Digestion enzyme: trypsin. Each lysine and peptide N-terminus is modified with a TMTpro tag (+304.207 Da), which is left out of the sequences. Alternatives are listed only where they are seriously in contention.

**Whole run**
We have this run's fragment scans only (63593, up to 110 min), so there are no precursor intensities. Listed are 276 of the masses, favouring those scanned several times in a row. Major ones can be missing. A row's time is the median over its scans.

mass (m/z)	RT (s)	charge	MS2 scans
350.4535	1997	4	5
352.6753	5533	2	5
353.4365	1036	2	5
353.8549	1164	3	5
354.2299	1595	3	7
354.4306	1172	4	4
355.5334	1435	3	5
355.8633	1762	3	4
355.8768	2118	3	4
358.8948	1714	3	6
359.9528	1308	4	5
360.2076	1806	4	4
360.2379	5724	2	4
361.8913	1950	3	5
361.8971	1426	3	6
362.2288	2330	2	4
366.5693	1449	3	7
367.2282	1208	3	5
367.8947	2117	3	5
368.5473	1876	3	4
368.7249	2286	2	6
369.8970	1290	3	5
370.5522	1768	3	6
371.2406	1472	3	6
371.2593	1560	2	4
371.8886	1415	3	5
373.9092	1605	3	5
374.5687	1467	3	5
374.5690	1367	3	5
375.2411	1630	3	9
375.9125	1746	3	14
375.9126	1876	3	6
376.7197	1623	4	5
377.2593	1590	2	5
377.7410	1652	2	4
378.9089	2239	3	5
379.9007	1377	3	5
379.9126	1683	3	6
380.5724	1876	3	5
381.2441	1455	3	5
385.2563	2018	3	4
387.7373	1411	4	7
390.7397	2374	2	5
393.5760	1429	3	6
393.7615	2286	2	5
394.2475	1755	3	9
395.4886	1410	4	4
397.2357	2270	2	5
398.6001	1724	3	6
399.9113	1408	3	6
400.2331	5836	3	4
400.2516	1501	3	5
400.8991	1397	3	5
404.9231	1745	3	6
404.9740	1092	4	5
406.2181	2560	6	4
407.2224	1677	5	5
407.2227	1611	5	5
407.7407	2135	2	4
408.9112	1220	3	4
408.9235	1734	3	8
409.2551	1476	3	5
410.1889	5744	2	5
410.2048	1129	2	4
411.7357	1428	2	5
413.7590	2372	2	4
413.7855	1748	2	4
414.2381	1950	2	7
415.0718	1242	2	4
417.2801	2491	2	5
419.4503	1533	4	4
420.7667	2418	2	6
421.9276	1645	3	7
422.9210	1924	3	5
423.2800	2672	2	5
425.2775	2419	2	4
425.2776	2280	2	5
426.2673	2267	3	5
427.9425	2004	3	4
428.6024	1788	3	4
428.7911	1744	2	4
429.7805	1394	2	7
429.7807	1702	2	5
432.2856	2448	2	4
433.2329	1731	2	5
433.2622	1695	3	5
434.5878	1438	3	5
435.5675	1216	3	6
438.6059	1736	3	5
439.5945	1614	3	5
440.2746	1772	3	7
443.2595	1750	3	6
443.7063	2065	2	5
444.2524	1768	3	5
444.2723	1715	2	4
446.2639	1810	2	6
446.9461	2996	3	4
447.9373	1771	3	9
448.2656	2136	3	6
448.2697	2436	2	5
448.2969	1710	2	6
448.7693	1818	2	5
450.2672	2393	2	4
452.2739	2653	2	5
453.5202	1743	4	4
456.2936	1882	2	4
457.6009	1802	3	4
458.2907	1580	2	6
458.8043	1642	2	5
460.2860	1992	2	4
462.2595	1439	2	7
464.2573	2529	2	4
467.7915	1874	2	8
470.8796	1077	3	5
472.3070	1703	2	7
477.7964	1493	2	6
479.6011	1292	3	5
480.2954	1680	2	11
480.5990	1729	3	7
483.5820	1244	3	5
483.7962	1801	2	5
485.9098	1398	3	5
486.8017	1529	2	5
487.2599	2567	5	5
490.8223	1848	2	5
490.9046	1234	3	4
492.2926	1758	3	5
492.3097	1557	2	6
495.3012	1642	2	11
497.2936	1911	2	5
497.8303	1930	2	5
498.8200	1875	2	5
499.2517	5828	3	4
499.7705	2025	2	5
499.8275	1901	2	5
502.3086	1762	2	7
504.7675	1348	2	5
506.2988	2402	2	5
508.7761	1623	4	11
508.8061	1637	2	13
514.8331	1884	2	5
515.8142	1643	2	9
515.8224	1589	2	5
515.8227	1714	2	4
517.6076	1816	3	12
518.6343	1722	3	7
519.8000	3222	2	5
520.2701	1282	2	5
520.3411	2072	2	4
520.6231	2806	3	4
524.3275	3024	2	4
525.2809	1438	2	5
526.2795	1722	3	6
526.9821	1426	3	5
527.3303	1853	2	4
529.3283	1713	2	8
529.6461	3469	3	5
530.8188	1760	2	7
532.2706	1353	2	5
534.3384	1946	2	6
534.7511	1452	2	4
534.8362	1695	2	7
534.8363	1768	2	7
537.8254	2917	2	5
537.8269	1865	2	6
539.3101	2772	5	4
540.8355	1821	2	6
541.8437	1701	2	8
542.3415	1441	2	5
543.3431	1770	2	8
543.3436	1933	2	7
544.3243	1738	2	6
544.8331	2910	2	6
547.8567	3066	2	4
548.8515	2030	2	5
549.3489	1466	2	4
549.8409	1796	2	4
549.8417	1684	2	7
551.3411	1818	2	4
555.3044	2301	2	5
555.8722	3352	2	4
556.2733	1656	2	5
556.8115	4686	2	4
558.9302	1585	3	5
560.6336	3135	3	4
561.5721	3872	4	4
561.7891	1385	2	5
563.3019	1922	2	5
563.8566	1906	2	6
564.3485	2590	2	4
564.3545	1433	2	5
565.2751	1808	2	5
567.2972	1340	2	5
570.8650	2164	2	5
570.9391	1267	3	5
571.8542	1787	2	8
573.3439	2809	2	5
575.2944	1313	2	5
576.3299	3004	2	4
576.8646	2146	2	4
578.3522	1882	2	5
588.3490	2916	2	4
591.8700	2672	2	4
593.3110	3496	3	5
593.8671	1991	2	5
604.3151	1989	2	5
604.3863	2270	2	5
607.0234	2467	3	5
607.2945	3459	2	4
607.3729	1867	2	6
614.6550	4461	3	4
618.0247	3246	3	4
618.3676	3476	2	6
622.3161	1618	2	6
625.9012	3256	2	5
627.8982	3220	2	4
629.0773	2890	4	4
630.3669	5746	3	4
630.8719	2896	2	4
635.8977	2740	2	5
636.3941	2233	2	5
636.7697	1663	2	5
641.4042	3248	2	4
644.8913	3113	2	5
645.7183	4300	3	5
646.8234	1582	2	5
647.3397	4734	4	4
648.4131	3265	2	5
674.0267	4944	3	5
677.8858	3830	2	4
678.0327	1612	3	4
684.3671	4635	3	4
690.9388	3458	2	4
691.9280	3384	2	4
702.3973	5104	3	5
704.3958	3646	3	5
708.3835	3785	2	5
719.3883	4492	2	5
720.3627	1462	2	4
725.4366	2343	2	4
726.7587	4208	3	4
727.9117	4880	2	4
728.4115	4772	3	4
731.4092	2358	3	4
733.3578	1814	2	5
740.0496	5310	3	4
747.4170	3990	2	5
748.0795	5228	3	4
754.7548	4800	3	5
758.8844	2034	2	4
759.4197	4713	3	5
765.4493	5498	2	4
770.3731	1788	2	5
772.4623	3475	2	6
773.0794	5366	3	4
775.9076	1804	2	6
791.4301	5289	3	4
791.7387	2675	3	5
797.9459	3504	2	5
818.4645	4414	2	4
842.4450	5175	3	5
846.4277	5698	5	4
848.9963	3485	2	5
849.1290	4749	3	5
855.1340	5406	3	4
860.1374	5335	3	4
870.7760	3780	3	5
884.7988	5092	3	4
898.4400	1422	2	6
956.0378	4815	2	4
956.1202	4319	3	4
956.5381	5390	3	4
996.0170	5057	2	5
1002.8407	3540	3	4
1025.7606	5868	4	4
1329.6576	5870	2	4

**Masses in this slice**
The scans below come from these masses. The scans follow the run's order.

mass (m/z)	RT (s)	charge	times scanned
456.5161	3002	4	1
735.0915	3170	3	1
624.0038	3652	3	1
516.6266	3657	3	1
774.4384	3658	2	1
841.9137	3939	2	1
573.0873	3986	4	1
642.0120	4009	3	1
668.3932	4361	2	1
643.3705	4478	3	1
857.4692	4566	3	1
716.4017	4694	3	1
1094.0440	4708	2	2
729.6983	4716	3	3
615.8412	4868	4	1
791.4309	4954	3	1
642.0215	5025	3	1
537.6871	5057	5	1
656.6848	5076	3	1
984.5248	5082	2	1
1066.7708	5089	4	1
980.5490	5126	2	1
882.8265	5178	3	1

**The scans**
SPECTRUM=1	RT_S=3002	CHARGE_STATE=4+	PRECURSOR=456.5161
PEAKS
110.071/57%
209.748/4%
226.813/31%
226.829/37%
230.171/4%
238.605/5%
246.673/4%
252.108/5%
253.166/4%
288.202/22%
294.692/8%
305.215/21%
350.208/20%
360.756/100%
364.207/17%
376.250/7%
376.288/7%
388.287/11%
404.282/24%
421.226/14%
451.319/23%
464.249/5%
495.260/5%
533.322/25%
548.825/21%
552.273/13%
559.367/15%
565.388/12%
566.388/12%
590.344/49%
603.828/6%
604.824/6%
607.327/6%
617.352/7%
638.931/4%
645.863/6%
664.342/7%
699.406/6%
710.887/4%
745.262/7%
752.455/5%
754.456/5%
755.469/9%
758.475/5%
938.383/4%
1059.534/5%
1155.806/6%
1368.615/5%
Best candidate: VEGHNFDIRK
Estimated probability: 99%
Explained peaks: 110.071 is H immonium | 252.108 is int(HN) | 305.215 is cleaved tag | 360.756 is y3++ | 364.207 is b4++ | 376.288 is a1 | 404.282 is b1 | 421.226 is b5++ | 451.319 is y1 | 533.322 is b2 | 548.825 is y6++ | 552.273 is b7++ | 590.344 is b3 | 617.352 is y7++ | 645.863 is y8++

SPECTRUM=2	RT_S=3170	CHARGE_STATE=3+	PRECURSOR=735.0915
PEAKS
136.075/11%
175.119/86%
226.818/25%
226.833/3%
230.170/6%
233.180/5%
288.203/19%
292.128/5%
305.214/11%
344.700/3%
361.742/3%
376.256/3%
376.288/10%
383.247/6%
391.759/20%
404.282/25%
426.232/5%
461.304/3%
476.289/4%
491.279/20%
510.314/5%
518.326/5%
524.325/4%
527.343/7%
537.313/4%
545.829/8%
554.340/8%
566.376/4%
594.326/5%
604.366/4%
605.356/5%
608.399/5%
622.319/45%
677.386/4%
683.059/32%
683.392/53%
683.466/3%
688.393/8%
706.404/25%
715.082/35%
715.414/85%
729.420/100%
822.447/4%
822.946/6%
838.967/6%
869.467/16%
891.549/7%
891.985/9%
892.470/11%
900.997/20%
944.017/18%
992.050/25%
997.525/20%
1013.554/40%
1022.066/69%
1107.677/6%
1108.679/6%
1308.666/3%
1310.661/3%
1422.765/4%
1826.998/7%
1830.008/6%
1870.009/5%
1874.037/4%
Best candidate: VGGSTYQVPVEVRPVRR
Estimated probability: 99%
Explained peaks: 136.075 is Y immonium | 175.119 is y1 | 305.214 is cleaved tag | 376.288 is a1 | 383.247 is y6-NH3++ | 391.759 is y6++ | 404.282 is b1 | 461.304 is b2 | 510.314 is y4-NH3 | 518.326 is b3 | 527.343 is y4 | 545.829 is y9-NH3++ | 554.340 is y9++ | 605.356 is b4 | 688.393 is b5-H2O | 706.404 is b5 | 729.420 is precursor-NH3+++ | 838.967 is b13++ | 869.467 is b6 | 891.985 is y16-NH3++ | 997.525 is b7 | 1107.677 is y9 | 1108.679 is y9 isotope

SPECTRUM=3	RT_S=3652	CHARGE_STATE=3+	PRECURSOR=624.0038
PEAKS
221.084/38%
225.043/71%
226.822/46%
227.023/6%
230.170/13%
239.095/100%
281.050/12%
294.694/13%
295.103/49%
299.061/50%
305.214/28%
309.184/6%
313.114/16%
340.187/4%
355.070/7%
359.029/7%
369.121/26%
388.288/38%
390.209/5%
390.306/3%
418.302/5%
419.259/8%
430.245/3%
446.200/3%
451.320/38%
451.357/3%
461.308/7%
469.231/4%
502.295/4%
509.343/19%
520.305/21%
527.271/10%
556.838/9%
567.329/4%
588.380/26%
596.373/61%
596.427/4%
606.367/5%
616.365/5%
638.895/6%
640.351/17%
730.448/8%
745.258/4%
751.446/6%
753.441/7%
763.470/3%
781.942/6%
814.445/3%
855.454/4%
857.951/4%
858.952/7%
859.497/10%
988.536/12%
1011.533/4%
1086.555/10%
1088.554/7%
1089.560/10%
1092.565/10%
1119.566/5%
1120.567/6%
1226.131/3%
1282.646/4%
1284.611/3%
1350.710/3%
Best candidate: NTPLEEMYHK
Estimated probability: 99%
Explained peaks: 294.694 is y2++ | 305.214 is cleaved tag | 419.259 is b1 | 451.320 is y1 | 502.295 is b2-H2O | 520.305 is b2 | 588.380 is y2 | 730.448 is b4 | 751.446 is y3 | 859.497 is b5 | 988.536 is b6 | 1011.533 is y5 | 1119.566 is b7 | 1120.567 is b7 isotope | 1282.646 is b8 | 1350.710 is y8

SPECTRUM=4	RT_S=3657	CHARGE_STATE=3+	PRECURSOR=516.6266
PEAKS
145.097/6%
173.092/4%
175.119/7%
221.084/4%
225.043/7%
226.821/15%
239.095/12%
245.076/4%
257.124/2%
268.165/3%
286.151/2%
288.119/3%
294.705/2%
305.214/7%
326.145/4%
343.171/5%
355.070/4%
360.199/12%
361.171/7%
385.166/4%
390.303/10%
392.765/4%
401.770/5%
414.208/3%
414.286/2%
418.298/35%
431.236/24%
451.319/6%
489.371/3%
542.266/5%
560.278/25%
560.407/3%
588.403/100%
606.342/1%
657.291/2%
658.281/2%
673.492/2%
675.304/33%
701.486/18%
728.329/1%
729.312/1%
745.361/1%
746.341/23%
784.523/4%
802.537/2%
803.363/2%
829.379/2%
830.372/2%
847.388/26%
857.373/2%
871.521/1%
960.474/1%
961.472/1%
Best candidate: IVAITADEAGQR
Estimated probability: 99%
Explained peaks: 145.097 is int(TA-CO) | 173.092 is int(TA) | 175.119 is y1 | 245.076 is int(DE) | 257.124 is int(AGQ) | 286.151 is y2-NH3 | 288.119 is int(TAD) | 305.214 is cleaved tag | 343.171 is y3-NH3 | 360.199 is y3 | 390.303 is a1 | 414.208 is y4-NH3 | 418.298 is b1 | 431.236 is y4 | 489.371 is a2 | 542.266 is y5-H2O | 560.278 is y5 | 560.407 is a3 | 588.403 is b3 | 657.291 is y6-H2O | 658.281 is y6-NH3 | 673.492 is a4 | 675.304 is y6 | 701.486 is b4 | 728.329 is y7-H2O | 729.312 is y7-NH3 | 746.341 is y7 | 784.523 is b5-H2O | 802.537 is b5 | 829.379 is y8-H2O | 847.388 is y8 | 960.474 is y9 | 961.472 is y9 isotope

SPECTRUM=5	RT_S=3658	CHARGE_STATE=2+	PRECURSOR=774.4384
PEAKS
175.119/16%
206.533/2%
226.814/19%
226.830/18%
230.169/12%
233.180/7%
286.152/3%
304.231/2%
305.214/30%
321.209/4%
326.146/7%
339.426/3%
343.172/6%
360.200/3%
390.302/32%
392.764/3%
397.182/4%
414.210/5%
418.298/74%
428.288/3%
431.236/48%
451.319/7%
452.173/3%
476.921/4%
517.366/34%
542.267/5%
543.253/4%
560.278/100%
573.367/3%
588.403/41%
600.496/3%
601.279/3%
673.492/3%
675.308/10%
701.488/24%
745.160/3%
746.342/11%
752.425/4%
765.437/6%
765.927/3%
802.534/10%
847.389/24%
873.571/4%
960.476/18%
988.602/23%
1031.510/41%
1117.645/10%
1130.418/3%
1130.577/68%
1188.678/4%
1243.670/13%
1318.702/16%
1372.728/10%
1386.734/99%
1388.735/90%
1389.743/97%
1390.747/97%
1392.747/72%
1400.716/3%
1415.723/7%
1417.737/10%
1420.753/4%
Same neutral mass as scan 4, at another charge and at about the same time. The peaks in common include scan 4's y1, y3, y4, y5, y6, y7, y8 and y9.
Best candidate: IVAITADEAGQR
Estimated probability: 99%
Explained peaks: 175.119 is y1 | 286.152 is y2-NH3 | 305.214 is cleaved tag | 343.172 is y3-NH3 | 360.200 is y3 | 390.302 is a1 | 414.210 is y4-NH3 | 418.298 is b1 | 431.236 is y4 | 517.366 is b2 | 542.267 is y5-H2O | 543.253 is y5-NH3 | 560.278 is y5 | 588.403 is b3 | 673.492 is a4 | 675.308 is y6 | 701.488 is b4 | 746.342 is y7 | 765.437 is precursor-H2O++ | 765.927 is precursor-NH3++ | 802.534 is b5 | 847.389 is y8 | 873.571 is b6 | 960.476 is y9 | 988.602 is b7 | 1031.510 is y10 | 1117.645 is b8 | 1130.577 is y11 | 1188.678 is b9

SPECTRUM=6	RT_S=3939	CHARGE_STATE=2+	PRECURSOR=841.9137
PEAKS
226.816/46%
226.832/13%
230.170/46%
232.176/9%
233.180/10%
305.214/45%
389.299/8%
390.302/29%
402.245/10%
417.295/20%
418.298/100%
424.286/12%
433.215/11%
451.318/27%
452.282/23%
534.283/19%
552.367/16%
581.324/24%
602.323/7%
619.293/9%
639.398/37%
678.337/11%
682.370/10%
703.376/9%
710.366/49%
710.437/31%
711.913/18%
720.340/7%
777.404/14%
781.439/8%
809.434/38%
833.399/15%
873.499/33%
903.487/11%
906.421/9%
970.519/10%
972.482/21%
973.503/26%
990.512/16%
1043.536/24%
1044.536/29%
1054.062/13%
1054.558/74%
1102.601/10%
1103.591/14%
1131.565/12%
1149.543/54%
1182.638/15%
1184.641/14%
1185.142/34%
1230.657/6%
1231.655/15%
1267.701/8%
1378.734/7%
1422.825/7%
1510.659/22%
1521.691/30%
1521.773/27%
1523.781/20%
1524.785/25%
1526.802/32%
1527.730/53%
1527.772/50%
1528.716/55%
Best candidate: NDGSVWTWGSGGR
Estimated probability: 90%
Explained peaks: 305.214 is cleaved tag | 433.215 is y5 | 534.283 is b2 | 619.293 is y6 | 678.337 is b4 | 720.340 is y7 | 777.404 is b5 | 833.399 is precursor-NH3++ | 906.421 is y8 | 1149.543 is y11
Apparently also in the isolation window: FEEVYASTK (2+), giving 451.318 is y1 | 552.367 is y2 | 581.324 is b2 | 639.398 is y3 | 710.366 is b3 | 710.437 is y4 | 809.434 is b4 | 873.499 is y5 | 1043.536 is b6 | 1230.657 is y8

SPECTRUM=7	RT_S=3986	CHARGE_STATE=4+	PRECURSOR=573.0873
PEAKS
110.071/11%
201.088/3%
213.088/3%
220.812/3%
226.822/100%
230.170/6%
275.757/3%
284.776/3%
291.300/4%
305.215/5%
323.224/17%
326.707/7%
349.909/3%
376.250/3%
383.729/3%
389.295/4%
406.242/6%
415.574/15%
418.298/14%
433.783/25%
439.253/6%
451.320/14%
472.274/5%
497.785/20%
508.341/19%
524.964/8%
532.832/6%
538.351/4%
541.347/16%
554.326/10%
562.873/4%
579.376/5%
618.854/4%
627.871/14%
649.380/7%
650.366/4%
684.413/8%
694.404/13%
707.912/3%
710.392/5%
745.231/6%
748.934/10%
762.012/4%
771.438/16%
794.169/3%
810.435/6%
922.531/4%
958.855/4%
Best candidate: EKPTW[+3.9949]LEVDAGK
Estimated probability: 90%
Explained peaks: 305.215 is cleaved tag | 433.783 is b2++ | 451.320 is y1 | 508.341 is y2 | 532.832 is b4++ | 579.376 is y3 | 627.871 is b5++ | 684.413 is b6++ | 694.404 is y4 | 748.934 is b7++

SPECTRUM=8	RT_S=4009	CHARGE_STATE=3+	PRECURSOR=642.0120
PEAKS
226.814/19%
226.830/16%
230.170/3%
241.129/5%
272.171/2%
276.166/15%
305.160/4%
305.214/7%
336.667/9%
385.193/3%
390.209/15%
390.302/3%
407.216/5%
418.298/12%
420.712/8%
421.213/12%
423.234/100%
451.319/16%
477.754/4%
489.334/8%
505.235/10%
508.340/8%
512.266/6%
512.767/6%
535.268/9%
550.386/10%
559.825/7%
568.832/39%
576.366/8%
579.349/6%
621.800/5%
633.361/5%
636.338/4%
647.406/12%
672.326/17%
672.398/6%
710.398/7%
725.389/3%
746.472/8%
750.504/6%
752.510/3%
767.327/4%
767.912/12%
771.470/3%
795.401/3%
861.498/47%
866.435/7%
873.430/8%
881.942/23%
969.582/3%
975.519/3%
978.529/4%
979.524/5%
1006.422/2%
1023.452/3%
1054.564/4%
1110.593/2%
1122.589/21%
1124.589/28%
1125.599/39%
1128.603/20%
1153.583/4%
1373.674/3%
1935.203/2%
Best candidate: VREVLQQFDDQSR
Estimated probability: 90%
Explained peaks: 305.214 is cleaved tag | 390.209 is y3 | 505.235 is y4 | 579.349 is b7++ | 636.338 is precursor-NH3+++ | 672.398 is b3-NH3 | 710.398 is b9++ | 767.327 is y6 | 767.912 is b10++ | 771.470 is b4-NH3 | 1006.422 is y8-NH3 | 1023.452 is y8
Apparently also in the isolation window: LASAVDTRF (2+), giving 423.234 is y3 | 489.334 is b2 | 576.366 is b3 | 647.406 is b4 | 746.472 is b5 | 795.401 is y7 | 861.498 is b6 | 866.435 is y8

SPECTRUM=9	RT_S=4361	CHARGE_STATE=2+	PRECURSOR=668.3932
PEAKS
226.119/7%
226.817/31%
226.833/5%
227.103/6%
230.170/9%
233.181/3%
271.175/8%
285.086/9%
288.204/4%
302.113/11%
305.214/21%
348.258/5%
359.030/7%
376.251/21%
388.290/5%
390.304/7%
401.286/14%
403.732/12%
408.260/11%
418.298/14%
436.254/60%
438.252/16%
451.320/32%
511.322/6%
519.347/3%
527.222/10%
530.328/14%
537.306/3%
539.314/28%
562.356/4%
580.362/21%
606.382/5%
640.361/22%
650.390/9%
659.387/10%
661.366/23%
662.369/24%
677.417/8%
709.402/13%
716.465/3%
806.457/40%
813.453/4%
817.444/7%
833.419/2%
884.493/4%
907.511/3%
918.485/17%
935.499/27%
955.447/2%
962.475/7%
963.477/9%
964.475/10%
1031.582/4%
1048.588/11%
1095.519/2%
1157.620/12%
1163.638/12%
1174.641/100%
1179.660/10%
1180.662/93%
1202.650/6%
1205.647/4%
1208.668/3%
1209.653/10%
Best candidate: LTSAEELLR
Estimated probability: 99%
Explained peaks: 271.175 is y2-NH3 | 288.204 is y2 | 305.214 is cleaved tag | 390.304 is a1 | 401.286 is y3 | 418.298 is b1 | 519.347 is b2 | 530.328 is y4 | 606.382 is b3 | 659.387 is precursor-H2O++ | 677.417 is b4 | 806.457 is b5 | 817.444 is y7 | 918.485 is y8 | 935.499 is b6 | 1048.588 is b7
Apparently also in the isolation window: MPQWDMTPEEK (3+), giving 451.320 is y1 | 580.362 is y2 | 661.366 is b3 | 709.402 is y3 | 907.511 is y5 | 962.475 is b5

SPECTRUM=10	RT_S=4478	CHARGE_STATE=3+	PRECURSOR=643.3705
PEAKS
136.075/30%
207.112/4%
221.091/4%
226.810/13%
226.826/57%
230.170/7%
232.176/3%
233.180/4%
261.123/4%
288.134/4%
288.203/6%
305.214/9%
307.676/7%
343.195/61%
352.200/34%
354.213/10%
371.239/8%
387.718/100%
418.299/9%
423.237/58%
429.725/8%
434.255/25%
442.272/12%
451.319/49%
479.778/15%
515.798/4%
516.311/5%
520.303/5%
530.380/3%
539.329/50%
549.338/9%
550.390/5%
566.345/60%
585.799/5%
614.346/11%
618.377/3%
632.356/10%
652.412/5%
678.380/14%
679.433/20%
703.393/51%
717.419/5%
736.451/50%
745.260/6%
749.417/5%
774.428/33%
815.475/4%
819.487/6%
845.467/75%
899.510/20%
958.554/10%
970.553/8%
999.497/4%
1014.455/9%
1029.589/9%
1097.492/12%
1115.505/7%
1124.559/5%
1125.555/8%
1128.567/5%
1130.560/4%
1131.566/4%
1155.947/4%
Best candidate: EPTAAALAYGLDK
Estimated probability: 99%
Explained peaks: 136.075 is Y immonium | 221.091 is int(YG) | 305.214 is cleaved tag | 434.255 is b1 | 451.319 is y1 | 566.345 is y2 | 614.346 is b3-H2O | 632.356 is b3 | 679.433 is y3 | 703.393 is b4 | 736.451 is y4 | 774.428 is b5 | 845.467 is b6 | 899.510 is y5 | 958.554 is b7 | 970.553 is y6 | 1029.589 is b8

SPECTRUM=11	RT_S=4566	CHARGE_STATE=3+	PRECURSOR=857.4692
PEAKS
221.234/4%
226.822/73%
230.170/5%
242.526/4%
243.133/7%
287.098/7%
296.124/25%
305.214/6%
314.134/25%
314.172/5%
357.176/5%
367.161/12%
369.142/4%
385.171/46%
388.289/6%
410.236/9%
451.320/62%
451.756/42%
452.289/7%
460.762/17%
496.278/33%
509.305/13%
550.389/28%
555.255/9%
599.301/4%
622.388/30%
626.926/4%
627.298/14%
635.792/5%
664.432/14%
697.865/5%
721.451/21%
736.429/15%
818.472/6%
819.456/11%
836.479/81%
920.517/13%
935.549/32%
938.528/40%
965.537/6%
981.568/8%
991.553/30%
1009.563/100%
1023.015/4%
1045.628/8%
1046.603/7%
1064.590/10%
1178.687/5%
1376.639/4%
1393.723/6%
Best candidate: FGINTTAPSEALEVN[+0.9840]GNVK
Estimated probability: 99%
Explained peaks: 243.133 is int(LE) | 287.098 is int(N[+0.9840]GN) | 296.124 is int(PSE-H2O) | 305.214 is cleaved tag | 314.134 is int(PSE) | 314.172 is int(EAL) | 357.176 is int(TAPS) | 385.171 is int(APSE) | 451.320 is y1 | 509.305 is b2 | 550.389 is y2 | 622.388 is b3 | 627.298 is int(PSEALE) | 664.432 is y3 | 721.451 is y4 | 736.429 is b4 | 836.479 is y5 | 920.517 is b6-H2O | 935.549 is y6 | 938.528 is b6 | 981.568 is a7 | 991.553 is b7-H2O | 1009.563 is b7 | 1064.590 is y7 | 1393.723 is b11

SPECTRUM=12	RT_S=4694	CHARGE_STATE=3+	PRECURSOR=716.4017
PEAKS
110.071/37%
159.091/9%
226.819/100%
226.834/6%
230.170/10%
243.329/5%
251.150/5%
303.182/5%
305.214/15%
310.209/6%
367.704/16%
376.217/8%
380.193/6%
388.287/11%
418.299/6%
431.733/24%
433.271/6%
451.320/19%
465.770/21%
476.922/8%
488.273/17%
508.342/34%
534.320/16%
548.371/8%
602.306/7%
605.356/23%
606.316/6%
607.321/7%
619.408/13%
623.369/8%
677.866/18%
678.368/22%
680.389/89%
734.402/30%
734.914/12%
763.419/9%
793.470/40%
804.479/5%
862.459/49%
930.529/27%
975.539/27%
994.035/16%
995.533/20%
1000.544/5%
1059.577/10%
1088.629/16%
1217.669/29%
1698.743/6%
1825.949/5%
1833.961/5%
Best candidate: DFLLHAFDPHQAK
Estimated probability: 50%
Explained peaks: 110.071 is H immonium | 305.214 is cleaved tag | 451.320 is y1 | 465.770 is b5++ | 677.866 is y9++ | 678.368 is y9++ isotope | 680.389 is b3 | 734.402 is y10++ | 793.470 is b4 | 930.529 is b5 | 1217.669 is y8

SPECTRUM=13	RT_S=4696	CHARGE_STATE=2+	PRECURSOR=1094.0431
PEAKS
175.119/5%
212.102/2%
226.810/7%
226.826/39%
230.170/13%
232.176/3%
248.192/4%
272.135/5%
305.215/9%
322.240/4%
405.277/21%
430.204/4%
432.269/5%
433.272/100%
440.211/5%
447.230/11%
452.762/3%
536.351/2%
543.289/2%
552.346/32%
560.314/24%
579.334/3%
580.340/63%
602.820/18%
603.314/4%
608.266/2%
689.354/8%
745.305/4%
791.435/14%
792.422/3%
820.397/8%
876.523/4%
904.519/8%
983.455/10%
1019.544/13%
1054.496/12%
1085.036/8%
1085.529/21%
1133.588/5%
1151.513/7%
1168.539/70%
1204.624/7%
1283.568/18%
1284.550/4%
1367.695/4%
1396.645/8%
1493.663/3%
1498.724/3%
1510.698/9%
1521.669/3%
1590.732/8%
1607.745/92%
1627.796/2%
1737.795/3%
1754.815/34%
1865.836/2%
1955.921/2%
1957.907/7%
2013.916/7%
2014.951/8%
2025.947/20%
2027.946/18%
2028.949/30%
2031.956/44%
Best candidate: QFPNIDNAYMELGTNR
Estimated probability: 99%
Explained peaks: 175.119 is y1 | 212.102 is int(PN) | 272.135 is y2-NH3 | 305.215 is cleaved tag | 405.277 is a1 | 430.204 is y4-NH3 | 433.272 is b1 | 440.211 is int(PNID) | 447.230 is y4 | 543.289 is y5-NH3 | 552.346 is a2 | 560.314 is y5 | 580.340 is b2 | 689.354 is y6 | 791.435 is b4 | 820.397 is y7 | 876.523 is a5 | 904.519 is b5 | 983.455 is y8 | 1019.544 is b6 | 1054.496 is y9 | 1085.036 is precursor-H2O++ | 1085.529 is precursor-NH3++ | 1133.588 is b7 | 1151.513 is y10-NH3 | 1168.539 is y10 | 1204.624 is b8 | 1283.568 is y11 | 1367.695 is b9 | 1396.645 is y12 | 1493.663 is y13-NH3 | 1498.724 is b10 | 1510.698 is y13 | 1590.732 is y14-NH3 | 1607.745 is y14 | 1737.795 is y15-NH3 | 1754.815 is y15

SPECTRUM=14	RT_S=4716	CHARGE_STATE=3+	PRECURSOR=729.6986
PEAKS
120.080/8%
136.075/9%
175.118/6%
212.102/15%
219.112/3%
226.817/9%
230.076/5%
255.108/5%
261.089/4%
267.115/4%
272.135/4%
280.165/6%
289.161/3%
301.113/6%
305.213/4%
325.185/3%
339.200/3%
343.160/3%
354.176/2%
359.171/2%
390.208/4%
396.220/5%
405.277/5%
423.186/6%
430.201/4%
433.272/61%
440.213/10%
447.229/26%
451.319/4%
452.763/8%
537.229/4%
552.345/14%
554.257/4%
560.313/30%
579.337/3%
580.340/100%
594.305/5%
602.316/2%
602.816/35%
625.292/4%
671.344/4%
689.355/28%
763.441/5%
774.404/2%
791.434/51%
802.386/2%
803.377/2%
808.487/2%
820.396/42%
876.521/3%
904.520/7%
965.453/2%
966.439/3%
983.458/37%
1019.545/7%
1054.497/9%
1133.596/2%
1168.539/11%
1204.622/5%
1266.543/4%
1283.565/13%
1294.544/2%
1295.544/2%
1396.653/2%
Same neutral mass as scan 13, at another charge and at about the same time. Shared peaks include that scan's y5, y6, y7, y8, y9, y10, y11 and y12.
Best candidate: QFPNIDNAYMELGTNR
Estimated probability: 99%
Explained peaks: 120.080 is F immonium | 136.075 is Y immonium | 175.118 is y1 | 212.102 is int(PN) | 230.076 is int(DN) | 261.089 is int(ME) | 272.135 is y2-NH3 | 289.161 is y2 | 301.113 is int(DNA) | 305.213 is cleaved tag | 325.185 is int(PNI) | 343.160 is int(NID) | 359.171 is int(FPN) | 390.208 is y3 | 405.277 is a1 | 430.201 is y4-NH3 | 433.272 is b1 | 440.213 is int(PNID) | 447.229 is y4 | 552.345 is a2 | 554.257 is int(PNIDN) | 560.313 is y5 | 580.340 is b2 | 625.292 is int(PNIDNA) | 671.344 is y6-H2O | 689.355 is y6 | 763.441 is a4 | 774.404 is b4-NH3 | 791.434 is b4 | 802.386 is y7-H2O | 803.377 is y7-NH3 | 820.396 is y7 | 876.521 is a5 | 904.520 is b5 | 965.453 is y8-H2O | 966.439 is y8-NH3 | 983.458 is y8 | 1019.545 is b6 | 1054.497 is y9 | 1133.596 is b7 | 1168.539 is y10 | 1204.622 is b8 | 1266.543 is y11-NH3 | 1283.565 is y11 | 1396.653 is y12

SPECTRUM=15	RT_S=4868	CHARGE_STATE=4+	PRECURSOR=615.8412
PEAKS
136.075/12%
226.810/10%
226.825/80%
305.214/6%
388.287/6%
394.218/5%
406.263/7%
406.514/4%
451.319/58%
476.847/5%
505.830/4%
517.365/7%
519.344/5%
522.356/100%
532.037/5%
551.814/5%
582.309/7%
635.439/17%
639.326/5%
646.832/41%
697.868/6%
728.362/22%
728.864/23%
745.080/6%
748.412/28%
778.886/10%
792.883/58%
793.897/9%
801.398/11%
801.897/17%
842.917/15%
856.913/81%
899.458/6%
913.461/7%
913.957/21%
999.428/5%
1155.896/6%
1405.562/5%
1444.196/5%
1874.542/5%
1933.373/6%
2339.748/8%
Best candidate: TLNDMRQEYEQLIAK
Estimated probability: 99%
Explained peaks: 136.075 is Y immonium | 305.214 is cleaved tag | 406.263 is b1 | 451.319 is y1 | 519.344 is b2 | 522.356 is y2 | 582.309 is b7++ | 635.439 is y3 | 646.832 is b8++ | 728.362 is b9++ | 728.864 is b9++ isotope | 748.412 is b4 | 792.883 is b10++ | 856.913 is b11++ | 913.461 is b12++

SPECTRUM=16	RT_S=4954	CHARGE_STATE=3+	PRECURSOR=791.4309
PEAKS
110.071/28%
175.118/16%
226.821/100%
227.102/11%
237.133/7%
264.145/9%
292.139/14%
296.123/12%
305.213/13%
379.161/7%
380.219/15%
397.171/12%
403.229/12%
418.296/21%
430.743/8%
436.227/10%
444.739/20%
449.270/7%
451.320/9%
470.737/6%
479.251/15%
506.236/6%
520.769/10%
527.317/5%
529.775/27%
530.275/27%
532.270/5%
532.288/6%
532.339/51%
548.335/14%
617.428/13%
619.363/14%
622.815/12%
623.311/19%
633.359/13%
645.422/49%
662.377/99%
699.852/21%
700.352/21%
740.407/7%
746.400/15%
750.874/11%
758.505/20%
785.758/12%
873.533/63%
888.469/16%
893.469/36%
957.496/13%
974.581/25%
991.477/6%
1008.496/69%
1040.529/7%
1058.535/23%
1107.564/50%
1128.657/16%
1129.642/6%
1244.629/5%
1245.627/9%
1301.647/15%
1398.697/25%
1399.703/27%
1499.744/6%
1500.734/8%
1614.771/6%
Best candidate: INIIDTPGHVDFTIEVER
Estimated probability: 99%
Explained peaks: 110.071 is H immonium | 175.118 is y1 | 237.133 is int(HV) | 292.139 is int(PGH) | 305.213 is cleaved tag | 403.229 is y3 | 418.296 is b1 | 506.236 is int(PGHVD) | 532.270 is y4 | 532.339 is b2 | 617.428 is a3 | 622.815 is y10++ | 633.359 is b9++ | 645.422 is b3 | 699.852 is y12++ | 700.352 is y12++ isotope | 740.407 is b11++ | 746.400 is y6 | 758.505 is b4 | 785.758 is precursor-NH3+++ | 873.533 is b5 | 893.469 is y7 | 974.581 is b6 | 991.477 is y8-NH3 | 1008.496 is y8 | 1107.564 is y9 | 1128.657 is b8 | 1244.629 is y10 | 1301.647 is y11 | 1398.697 is y12 | 1399.703 is y12 isotope | 1499.744 is y13 | 1614.771 is y14

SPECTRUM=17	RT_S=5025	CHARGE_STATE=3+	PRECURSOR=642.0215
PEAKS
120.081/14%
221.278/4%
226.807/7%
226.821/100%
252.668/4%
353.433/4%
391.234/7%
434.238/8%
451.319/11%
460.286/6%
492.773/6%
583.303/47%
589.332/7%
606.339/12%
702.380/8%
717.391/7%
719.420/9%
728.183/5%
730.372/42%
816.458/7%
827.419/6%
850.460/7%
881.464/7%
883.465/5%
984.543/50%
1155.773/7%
Best candidate: YDFPIPAVQEATLR
Estimated probability: 99%
Explained peaks: 120.081 is F immonium | 460.286 is y4 | 492.773 is y9++ | 583.303 is b2 | 589.332 is y5 | 702.380 is a3 | 717.391 is y6 | 730.372 is b3 | 816.458 is y7 | 827.419 is b4 | 984.543 is y9

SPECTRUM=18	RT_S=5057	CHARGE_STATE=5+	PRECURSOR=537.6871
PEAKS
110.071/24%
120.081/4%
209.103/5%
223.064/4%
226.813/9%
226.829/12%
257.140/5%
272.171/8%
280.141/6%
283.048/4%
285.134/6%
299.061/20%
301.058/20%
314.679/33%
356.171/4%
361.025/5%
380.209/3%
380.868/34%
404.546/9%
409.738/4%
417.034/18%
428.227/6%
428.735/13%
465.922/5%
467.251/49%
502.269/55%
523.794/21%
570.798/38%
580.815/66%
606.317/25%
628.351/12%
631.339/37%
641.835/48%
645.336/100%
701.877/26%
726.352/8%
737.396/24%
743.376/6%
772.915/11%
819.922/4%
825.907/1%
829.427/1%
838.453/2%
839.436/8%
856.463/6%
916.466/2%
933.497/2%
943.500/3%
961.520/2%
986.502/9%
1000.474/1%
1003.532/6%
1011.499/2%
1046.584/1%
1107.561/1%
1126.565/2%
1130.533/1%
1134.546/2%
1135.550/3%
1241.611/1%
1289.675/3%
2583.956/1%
Best candidate: DRLEDINELAAHFLDAERPR
Estimated probability: 99%
Explained peaks: 110.071 is H immonium | 120.081 is F immonium | 209.103 is int(AH) | 257.140 is int(HF-CO) | 272.171 is y2 | 280.141 is int(AAH) | 285.134 is int(HF) | 314.679 is y5++ | 356.171 is int(AHF) | 380.868 is y9+++ | 404.546 is y10+++ | 409.738 is b4++ | 428.227 is y11+++ | 428.735 is y7++ | 465.922 is y12+++ | 467.251 is b5++ | 502.269 is y8++ | 523.794 is b6++ | 570.798 is y9++ | 580.815 is b7++ | 606.317 is y10++ | 628.351 is y5 | 641.835 is y11++ | 645.336 is b8++ | 701.877 is b9++ | 726.352 is y6-NH3 | 737.396 is b10++ | 743.376 is y6 | 772.915 is b11++ | 819.922 is y14++ | 838.453 is y7-H2O | 839.436 is y7-NH3 | 856.463 is y7 | 916.466 is b5-NH3 | 933.497 is b5 | 986.502 is y8-NH3 | 1003.532 is y8 | 1046.584 is b6 | 1289.675 is b8

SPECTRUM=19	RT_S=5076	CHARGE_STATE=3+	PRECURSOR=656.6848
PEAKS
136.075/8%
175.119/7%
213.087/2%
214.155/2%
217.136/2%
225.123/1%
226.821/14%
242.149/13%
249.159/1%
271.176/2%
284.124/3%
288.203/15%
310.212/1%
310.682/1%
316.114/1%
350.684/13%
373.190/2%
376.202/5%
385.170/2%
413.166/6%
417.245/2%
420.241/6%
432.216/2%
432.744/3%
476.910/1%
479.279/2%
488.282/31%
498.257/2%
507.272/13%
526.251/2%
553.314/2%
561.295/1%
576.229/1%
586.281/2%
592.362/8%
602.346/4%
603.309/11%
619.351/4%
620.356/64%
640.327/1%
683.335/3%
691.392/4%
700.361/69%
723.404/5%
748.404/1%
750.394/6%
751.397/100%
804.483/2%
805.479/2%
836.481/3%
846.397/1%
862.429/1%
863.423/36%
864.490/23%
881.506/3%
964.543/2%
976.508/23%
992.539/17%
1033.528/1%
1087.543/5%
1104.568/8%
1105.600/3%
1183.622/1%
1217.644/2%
Best candidate: DSLMLQLYPDAELR
Estimated probability: 99%
Explained peaks: 136.075 is Y immonium | 175.119 is y1 | 213.087 is int(PD) | 214.155 is int(LQ-CO) | 242.149 is int(LQ) | 271.176 is y2-NH3 | 284.124 is int(PDA) | 288.203 is y2 | 316.114 is int(DAE) | 350.684 is y6++ | 373.190 is int(MLQ) | 413.166 is int(PDAE) | 417.245 is y3 | 420.241 is b1 | 432.216 is y7++ | 479.279 is a2 | 488.282 is y4 | 507.272 is b2 | 526.251 is int(PDAEL) | 586.281 is y5-NH3 | 592.362 is a3 | 602.346 is b3-H2O | 603.309 is y5 | 620.356 is b3 | 683.335 is y6-NH3 | 700.361 is y6 | 723.404 is a4 | 751.397 is b4 | 846.397 is y7-NH3 | 863.423 is y7 | 964.543 is a6 | 976.508 is y8 | 992.539 is b6 | 1087.543 is y9-NH3 | 1104.568 is y9 | 1217.644 is y10

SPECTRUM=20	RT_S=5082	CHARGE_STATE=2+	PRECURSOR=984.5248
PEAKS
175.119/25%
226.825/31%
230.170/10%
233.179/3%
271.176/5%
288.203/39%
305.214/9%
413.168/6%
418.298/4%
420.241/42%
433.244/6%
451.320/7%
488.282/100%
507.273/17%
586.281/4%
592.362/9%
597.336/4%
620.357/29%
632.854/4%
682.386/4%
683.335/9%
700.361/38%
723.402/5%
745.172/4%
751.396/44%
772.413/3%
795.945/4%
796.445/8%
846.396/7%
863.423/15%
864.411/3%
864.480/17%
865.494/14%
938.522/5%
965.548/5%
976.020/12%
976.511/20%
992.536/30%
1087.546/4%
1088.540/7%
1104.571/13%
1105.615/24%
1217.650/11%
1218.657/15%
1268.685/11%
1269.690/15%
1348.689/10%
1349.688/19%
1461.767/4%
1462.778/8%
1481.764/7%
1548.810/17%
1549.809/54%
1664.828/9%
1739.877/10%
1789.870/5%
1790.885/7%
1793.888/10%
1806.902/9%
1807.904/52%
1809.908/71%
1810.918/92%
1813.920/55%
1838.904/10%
Same neutral mass as scan 19, at another charge and at about the same time. The peaks in common include that scan's y1, y2, y4, y6, y7, y8, y9 and y10.
Best candidate: DSLMLQLYPDAELR
Estimated probability: 99%
Explained peaks: 175.119 is y1 | 271.176 is y2-NH3 | 288.203 is y2 | 305.214 is cleaved tag | 413.168 is int(PDAE) | 420.241 is b1 | 488.282 is y4 | 507.273 is b2 | 586.281 is y5-NH3 | 592.362 is a3 | 620.357 is b3 | 683.335 is y6-NH3 | 700.361 is y6 | 723.402 is a4 | 751.396 is b4 | 846.396 is y7-NH3 | 863.423 is y7 | 864.480 is b5 | 976.511 is y8 | 992.536 is b6 | 1087.546 is y9-NH3 | 1104.571 is y9 | 1105.615 is b7 | 1217.650 is y10 | 1218.657 is y10 isotope | 1268.685 is b8 | 1269.690 is b8 isotope | 1348.689 is y11 | 1461.767 is y12 | 1548.810 is y13

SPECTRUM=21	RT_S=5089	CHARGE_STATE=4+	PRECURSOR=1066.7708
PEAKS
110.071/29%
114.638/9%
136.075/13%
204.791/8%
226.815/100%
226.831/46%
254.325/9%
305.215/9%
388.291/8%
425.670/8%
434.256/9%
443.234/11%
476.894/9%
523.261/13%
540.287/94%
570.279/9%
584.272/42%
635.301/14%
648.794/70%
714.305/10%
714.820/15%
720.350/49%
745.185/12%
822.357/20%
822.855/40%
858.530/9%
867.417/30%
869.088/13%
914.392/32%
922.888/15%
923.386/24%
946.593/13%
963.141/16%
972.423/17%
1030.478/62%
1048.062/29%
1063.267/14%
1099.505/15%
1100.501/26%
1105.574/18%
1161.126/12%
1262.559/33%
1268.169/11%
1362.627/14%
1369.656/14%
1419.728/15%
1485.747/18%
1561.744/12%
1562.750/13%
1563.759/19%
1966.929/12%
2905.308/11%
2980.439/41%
Best candidate: EGNDFYHEMTDSNVIDKVSLVYGQMNEPPGNR
Estimated probability: 90%
Explained peaks: 110.071 is H immonium | 136.075 is Y immonium | 305.215 is cleaved tag | 434.256 is b1 | 443.234 is y4 | 523.261 is y5-NH3 | 540.287 is y5 | 584.272 is b7++ | 648.794 is b8++ | 720.350 is b4 | 822.357 is b11++ | 867.417 is b5 | 922.888 is b13++ | 923.386 is b13++ isotope | 972.423 is b14++ | 1030.478 is b6 | 1099.505 is y10 | 1161.126 is y18++ | 1262.559 is y11 | 1561.744 is y14 | 1562.750 is y14 isotope | 1563.759 is y14 2nd isotope

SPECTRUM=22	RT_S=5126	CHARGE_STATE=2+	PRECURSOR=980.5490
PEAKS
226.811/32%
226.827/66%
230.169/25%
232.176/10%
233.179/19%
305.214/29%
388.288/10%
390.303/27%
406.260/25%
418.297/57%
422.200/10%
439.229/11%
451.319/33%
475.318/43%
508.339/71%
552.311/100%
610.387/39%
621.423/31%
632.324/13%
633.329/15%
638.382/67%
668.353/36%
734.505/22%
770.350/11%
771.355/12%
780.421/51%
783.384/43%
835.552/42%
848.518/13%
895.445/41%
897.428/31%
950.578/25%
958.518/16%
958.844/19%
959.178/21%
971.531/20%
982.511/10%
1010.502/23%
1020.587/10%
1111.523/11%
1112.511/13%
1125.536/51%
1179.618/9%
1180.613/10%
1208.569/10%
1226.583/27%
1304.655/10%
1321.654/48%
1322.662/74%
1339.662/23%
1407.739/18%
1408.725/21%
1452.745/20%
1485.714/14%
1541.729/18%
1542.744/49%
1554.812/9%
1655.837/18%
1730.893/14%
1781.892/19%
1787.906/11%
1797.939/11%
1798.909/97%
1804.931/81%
Best candidate: TFDDNLDTLLGK
Estimated probability: 99%
Explained peaks: 305.214 is cleaved tag | 406.260 is b1 | 451.319 is y1 | 508.339 is y2 | 621.423 is y3 | 668.353 is b3 | 734.505 is y4 | 783.384 is b4 | 835.552 is y5 | 897.428 is b5 | 950.578 is y6 | 971.531 is precursor-H2O++ | 982.511 is a6 | 1010.502 is b6 | 1125.536 is b7 | 1208.569 is b8-H2O | 1226.583 is b8 | 1321.654 is b9-H2O | 1322.662 is b9-H2O isotope | 1339.662 is b9 | 1452.745 is b10 | 1554.812 is y11
Apparently also in the isolation window: LGYPITDDLDIYTR (2+), giving 439.229 is y3 | 475.318 is b2 | 552.311 is y4 | 638.382 is b3 | 780.421 is y6 | 848.518 is b5 | 895.445 is y7 | 1111.523 is y9 | 1179.618 is b8

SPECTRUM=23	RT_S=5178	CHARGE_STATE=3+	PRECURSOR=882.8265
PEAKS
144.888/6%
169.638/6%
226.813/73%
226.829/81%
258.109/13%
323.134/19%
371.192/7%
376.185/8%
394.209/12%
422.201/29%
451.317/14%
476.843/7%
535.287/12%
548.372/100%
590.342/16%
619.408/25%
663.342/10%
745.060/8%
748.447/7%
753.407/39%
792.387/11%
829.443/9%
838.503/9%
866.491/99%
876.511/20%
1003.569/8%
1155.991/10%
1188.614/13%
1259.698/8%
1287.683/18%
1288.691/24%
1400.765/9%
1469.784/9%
Best candidate: DGIYLPE[-18.0106]GGVIQEIGAEAPK
Estimated probability: 85%
Explained peaks: 258.109 is int(QE) | 323.134 is int(PE[-18.0106]GG) | 371.192 is int(IQE) | 422.201 is int(PE[-18.0106]GGV) | 451.317 is y1 | 535.287 is int(PE[-18.0106]GGVI) | 548.372 is y2 | 590.342 is b3 | 619.408 is y3 | 748.447 is y4 | 753.407 is b4 | 866.491 is b5 | 876.511 is y6 | 1188.614 is b9 | 1287.683 is b10 | 1288.691 is b10 isotope | 1400.765 is b11

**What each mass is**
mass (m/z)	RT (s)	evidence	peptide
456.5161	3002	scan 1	VEGHNFDIRK
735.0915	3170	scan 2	VGGSTYQVPVEVRPVRR
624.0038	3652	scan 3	NTPLEEMYHK
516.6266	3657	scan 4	IVAITADEAGQR
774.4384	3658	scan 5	IVAITADEAGQR
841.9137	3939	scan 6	NDGSVWTWGSGGR
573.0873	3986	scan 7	EKPTW[+3.9949]LEVDAGK
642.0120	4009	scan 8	VREVLQQFDDQSR
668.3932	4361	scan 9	LTSAEELLR
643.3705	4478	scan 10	EPTAAALAYGLDK
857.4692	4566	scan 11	FGINTTAPSEALEVN[+0.9840]GNVK
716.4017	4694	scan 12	DFLLHAFDPHQAK (only a guess)
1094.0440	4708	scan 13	QFPNIDNAYMELGTNR
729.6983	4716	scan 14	QFPNIDNAYMELGTNR
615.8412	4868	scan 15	TLNDMRQEYEQLIAK
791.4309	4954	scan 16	INIIDTPGHVDFTIEVER
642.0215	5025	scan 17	YDFPIPAVQEATLR
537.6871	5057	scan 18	DRLEDINELAAHFLDAERPR
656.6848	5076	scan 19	DSLMLQLYPDAELR
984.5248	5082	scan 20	DSLMLQLYPDAELR
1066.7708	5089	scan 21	EGNDFYHEMTDSNVIDKVSLVYGQMNEPPGNR
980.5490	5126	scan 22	TFDDNLDTLLGK
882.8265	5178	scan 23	DGIYLPE[-18.0106]GGVIQEIGAEAPK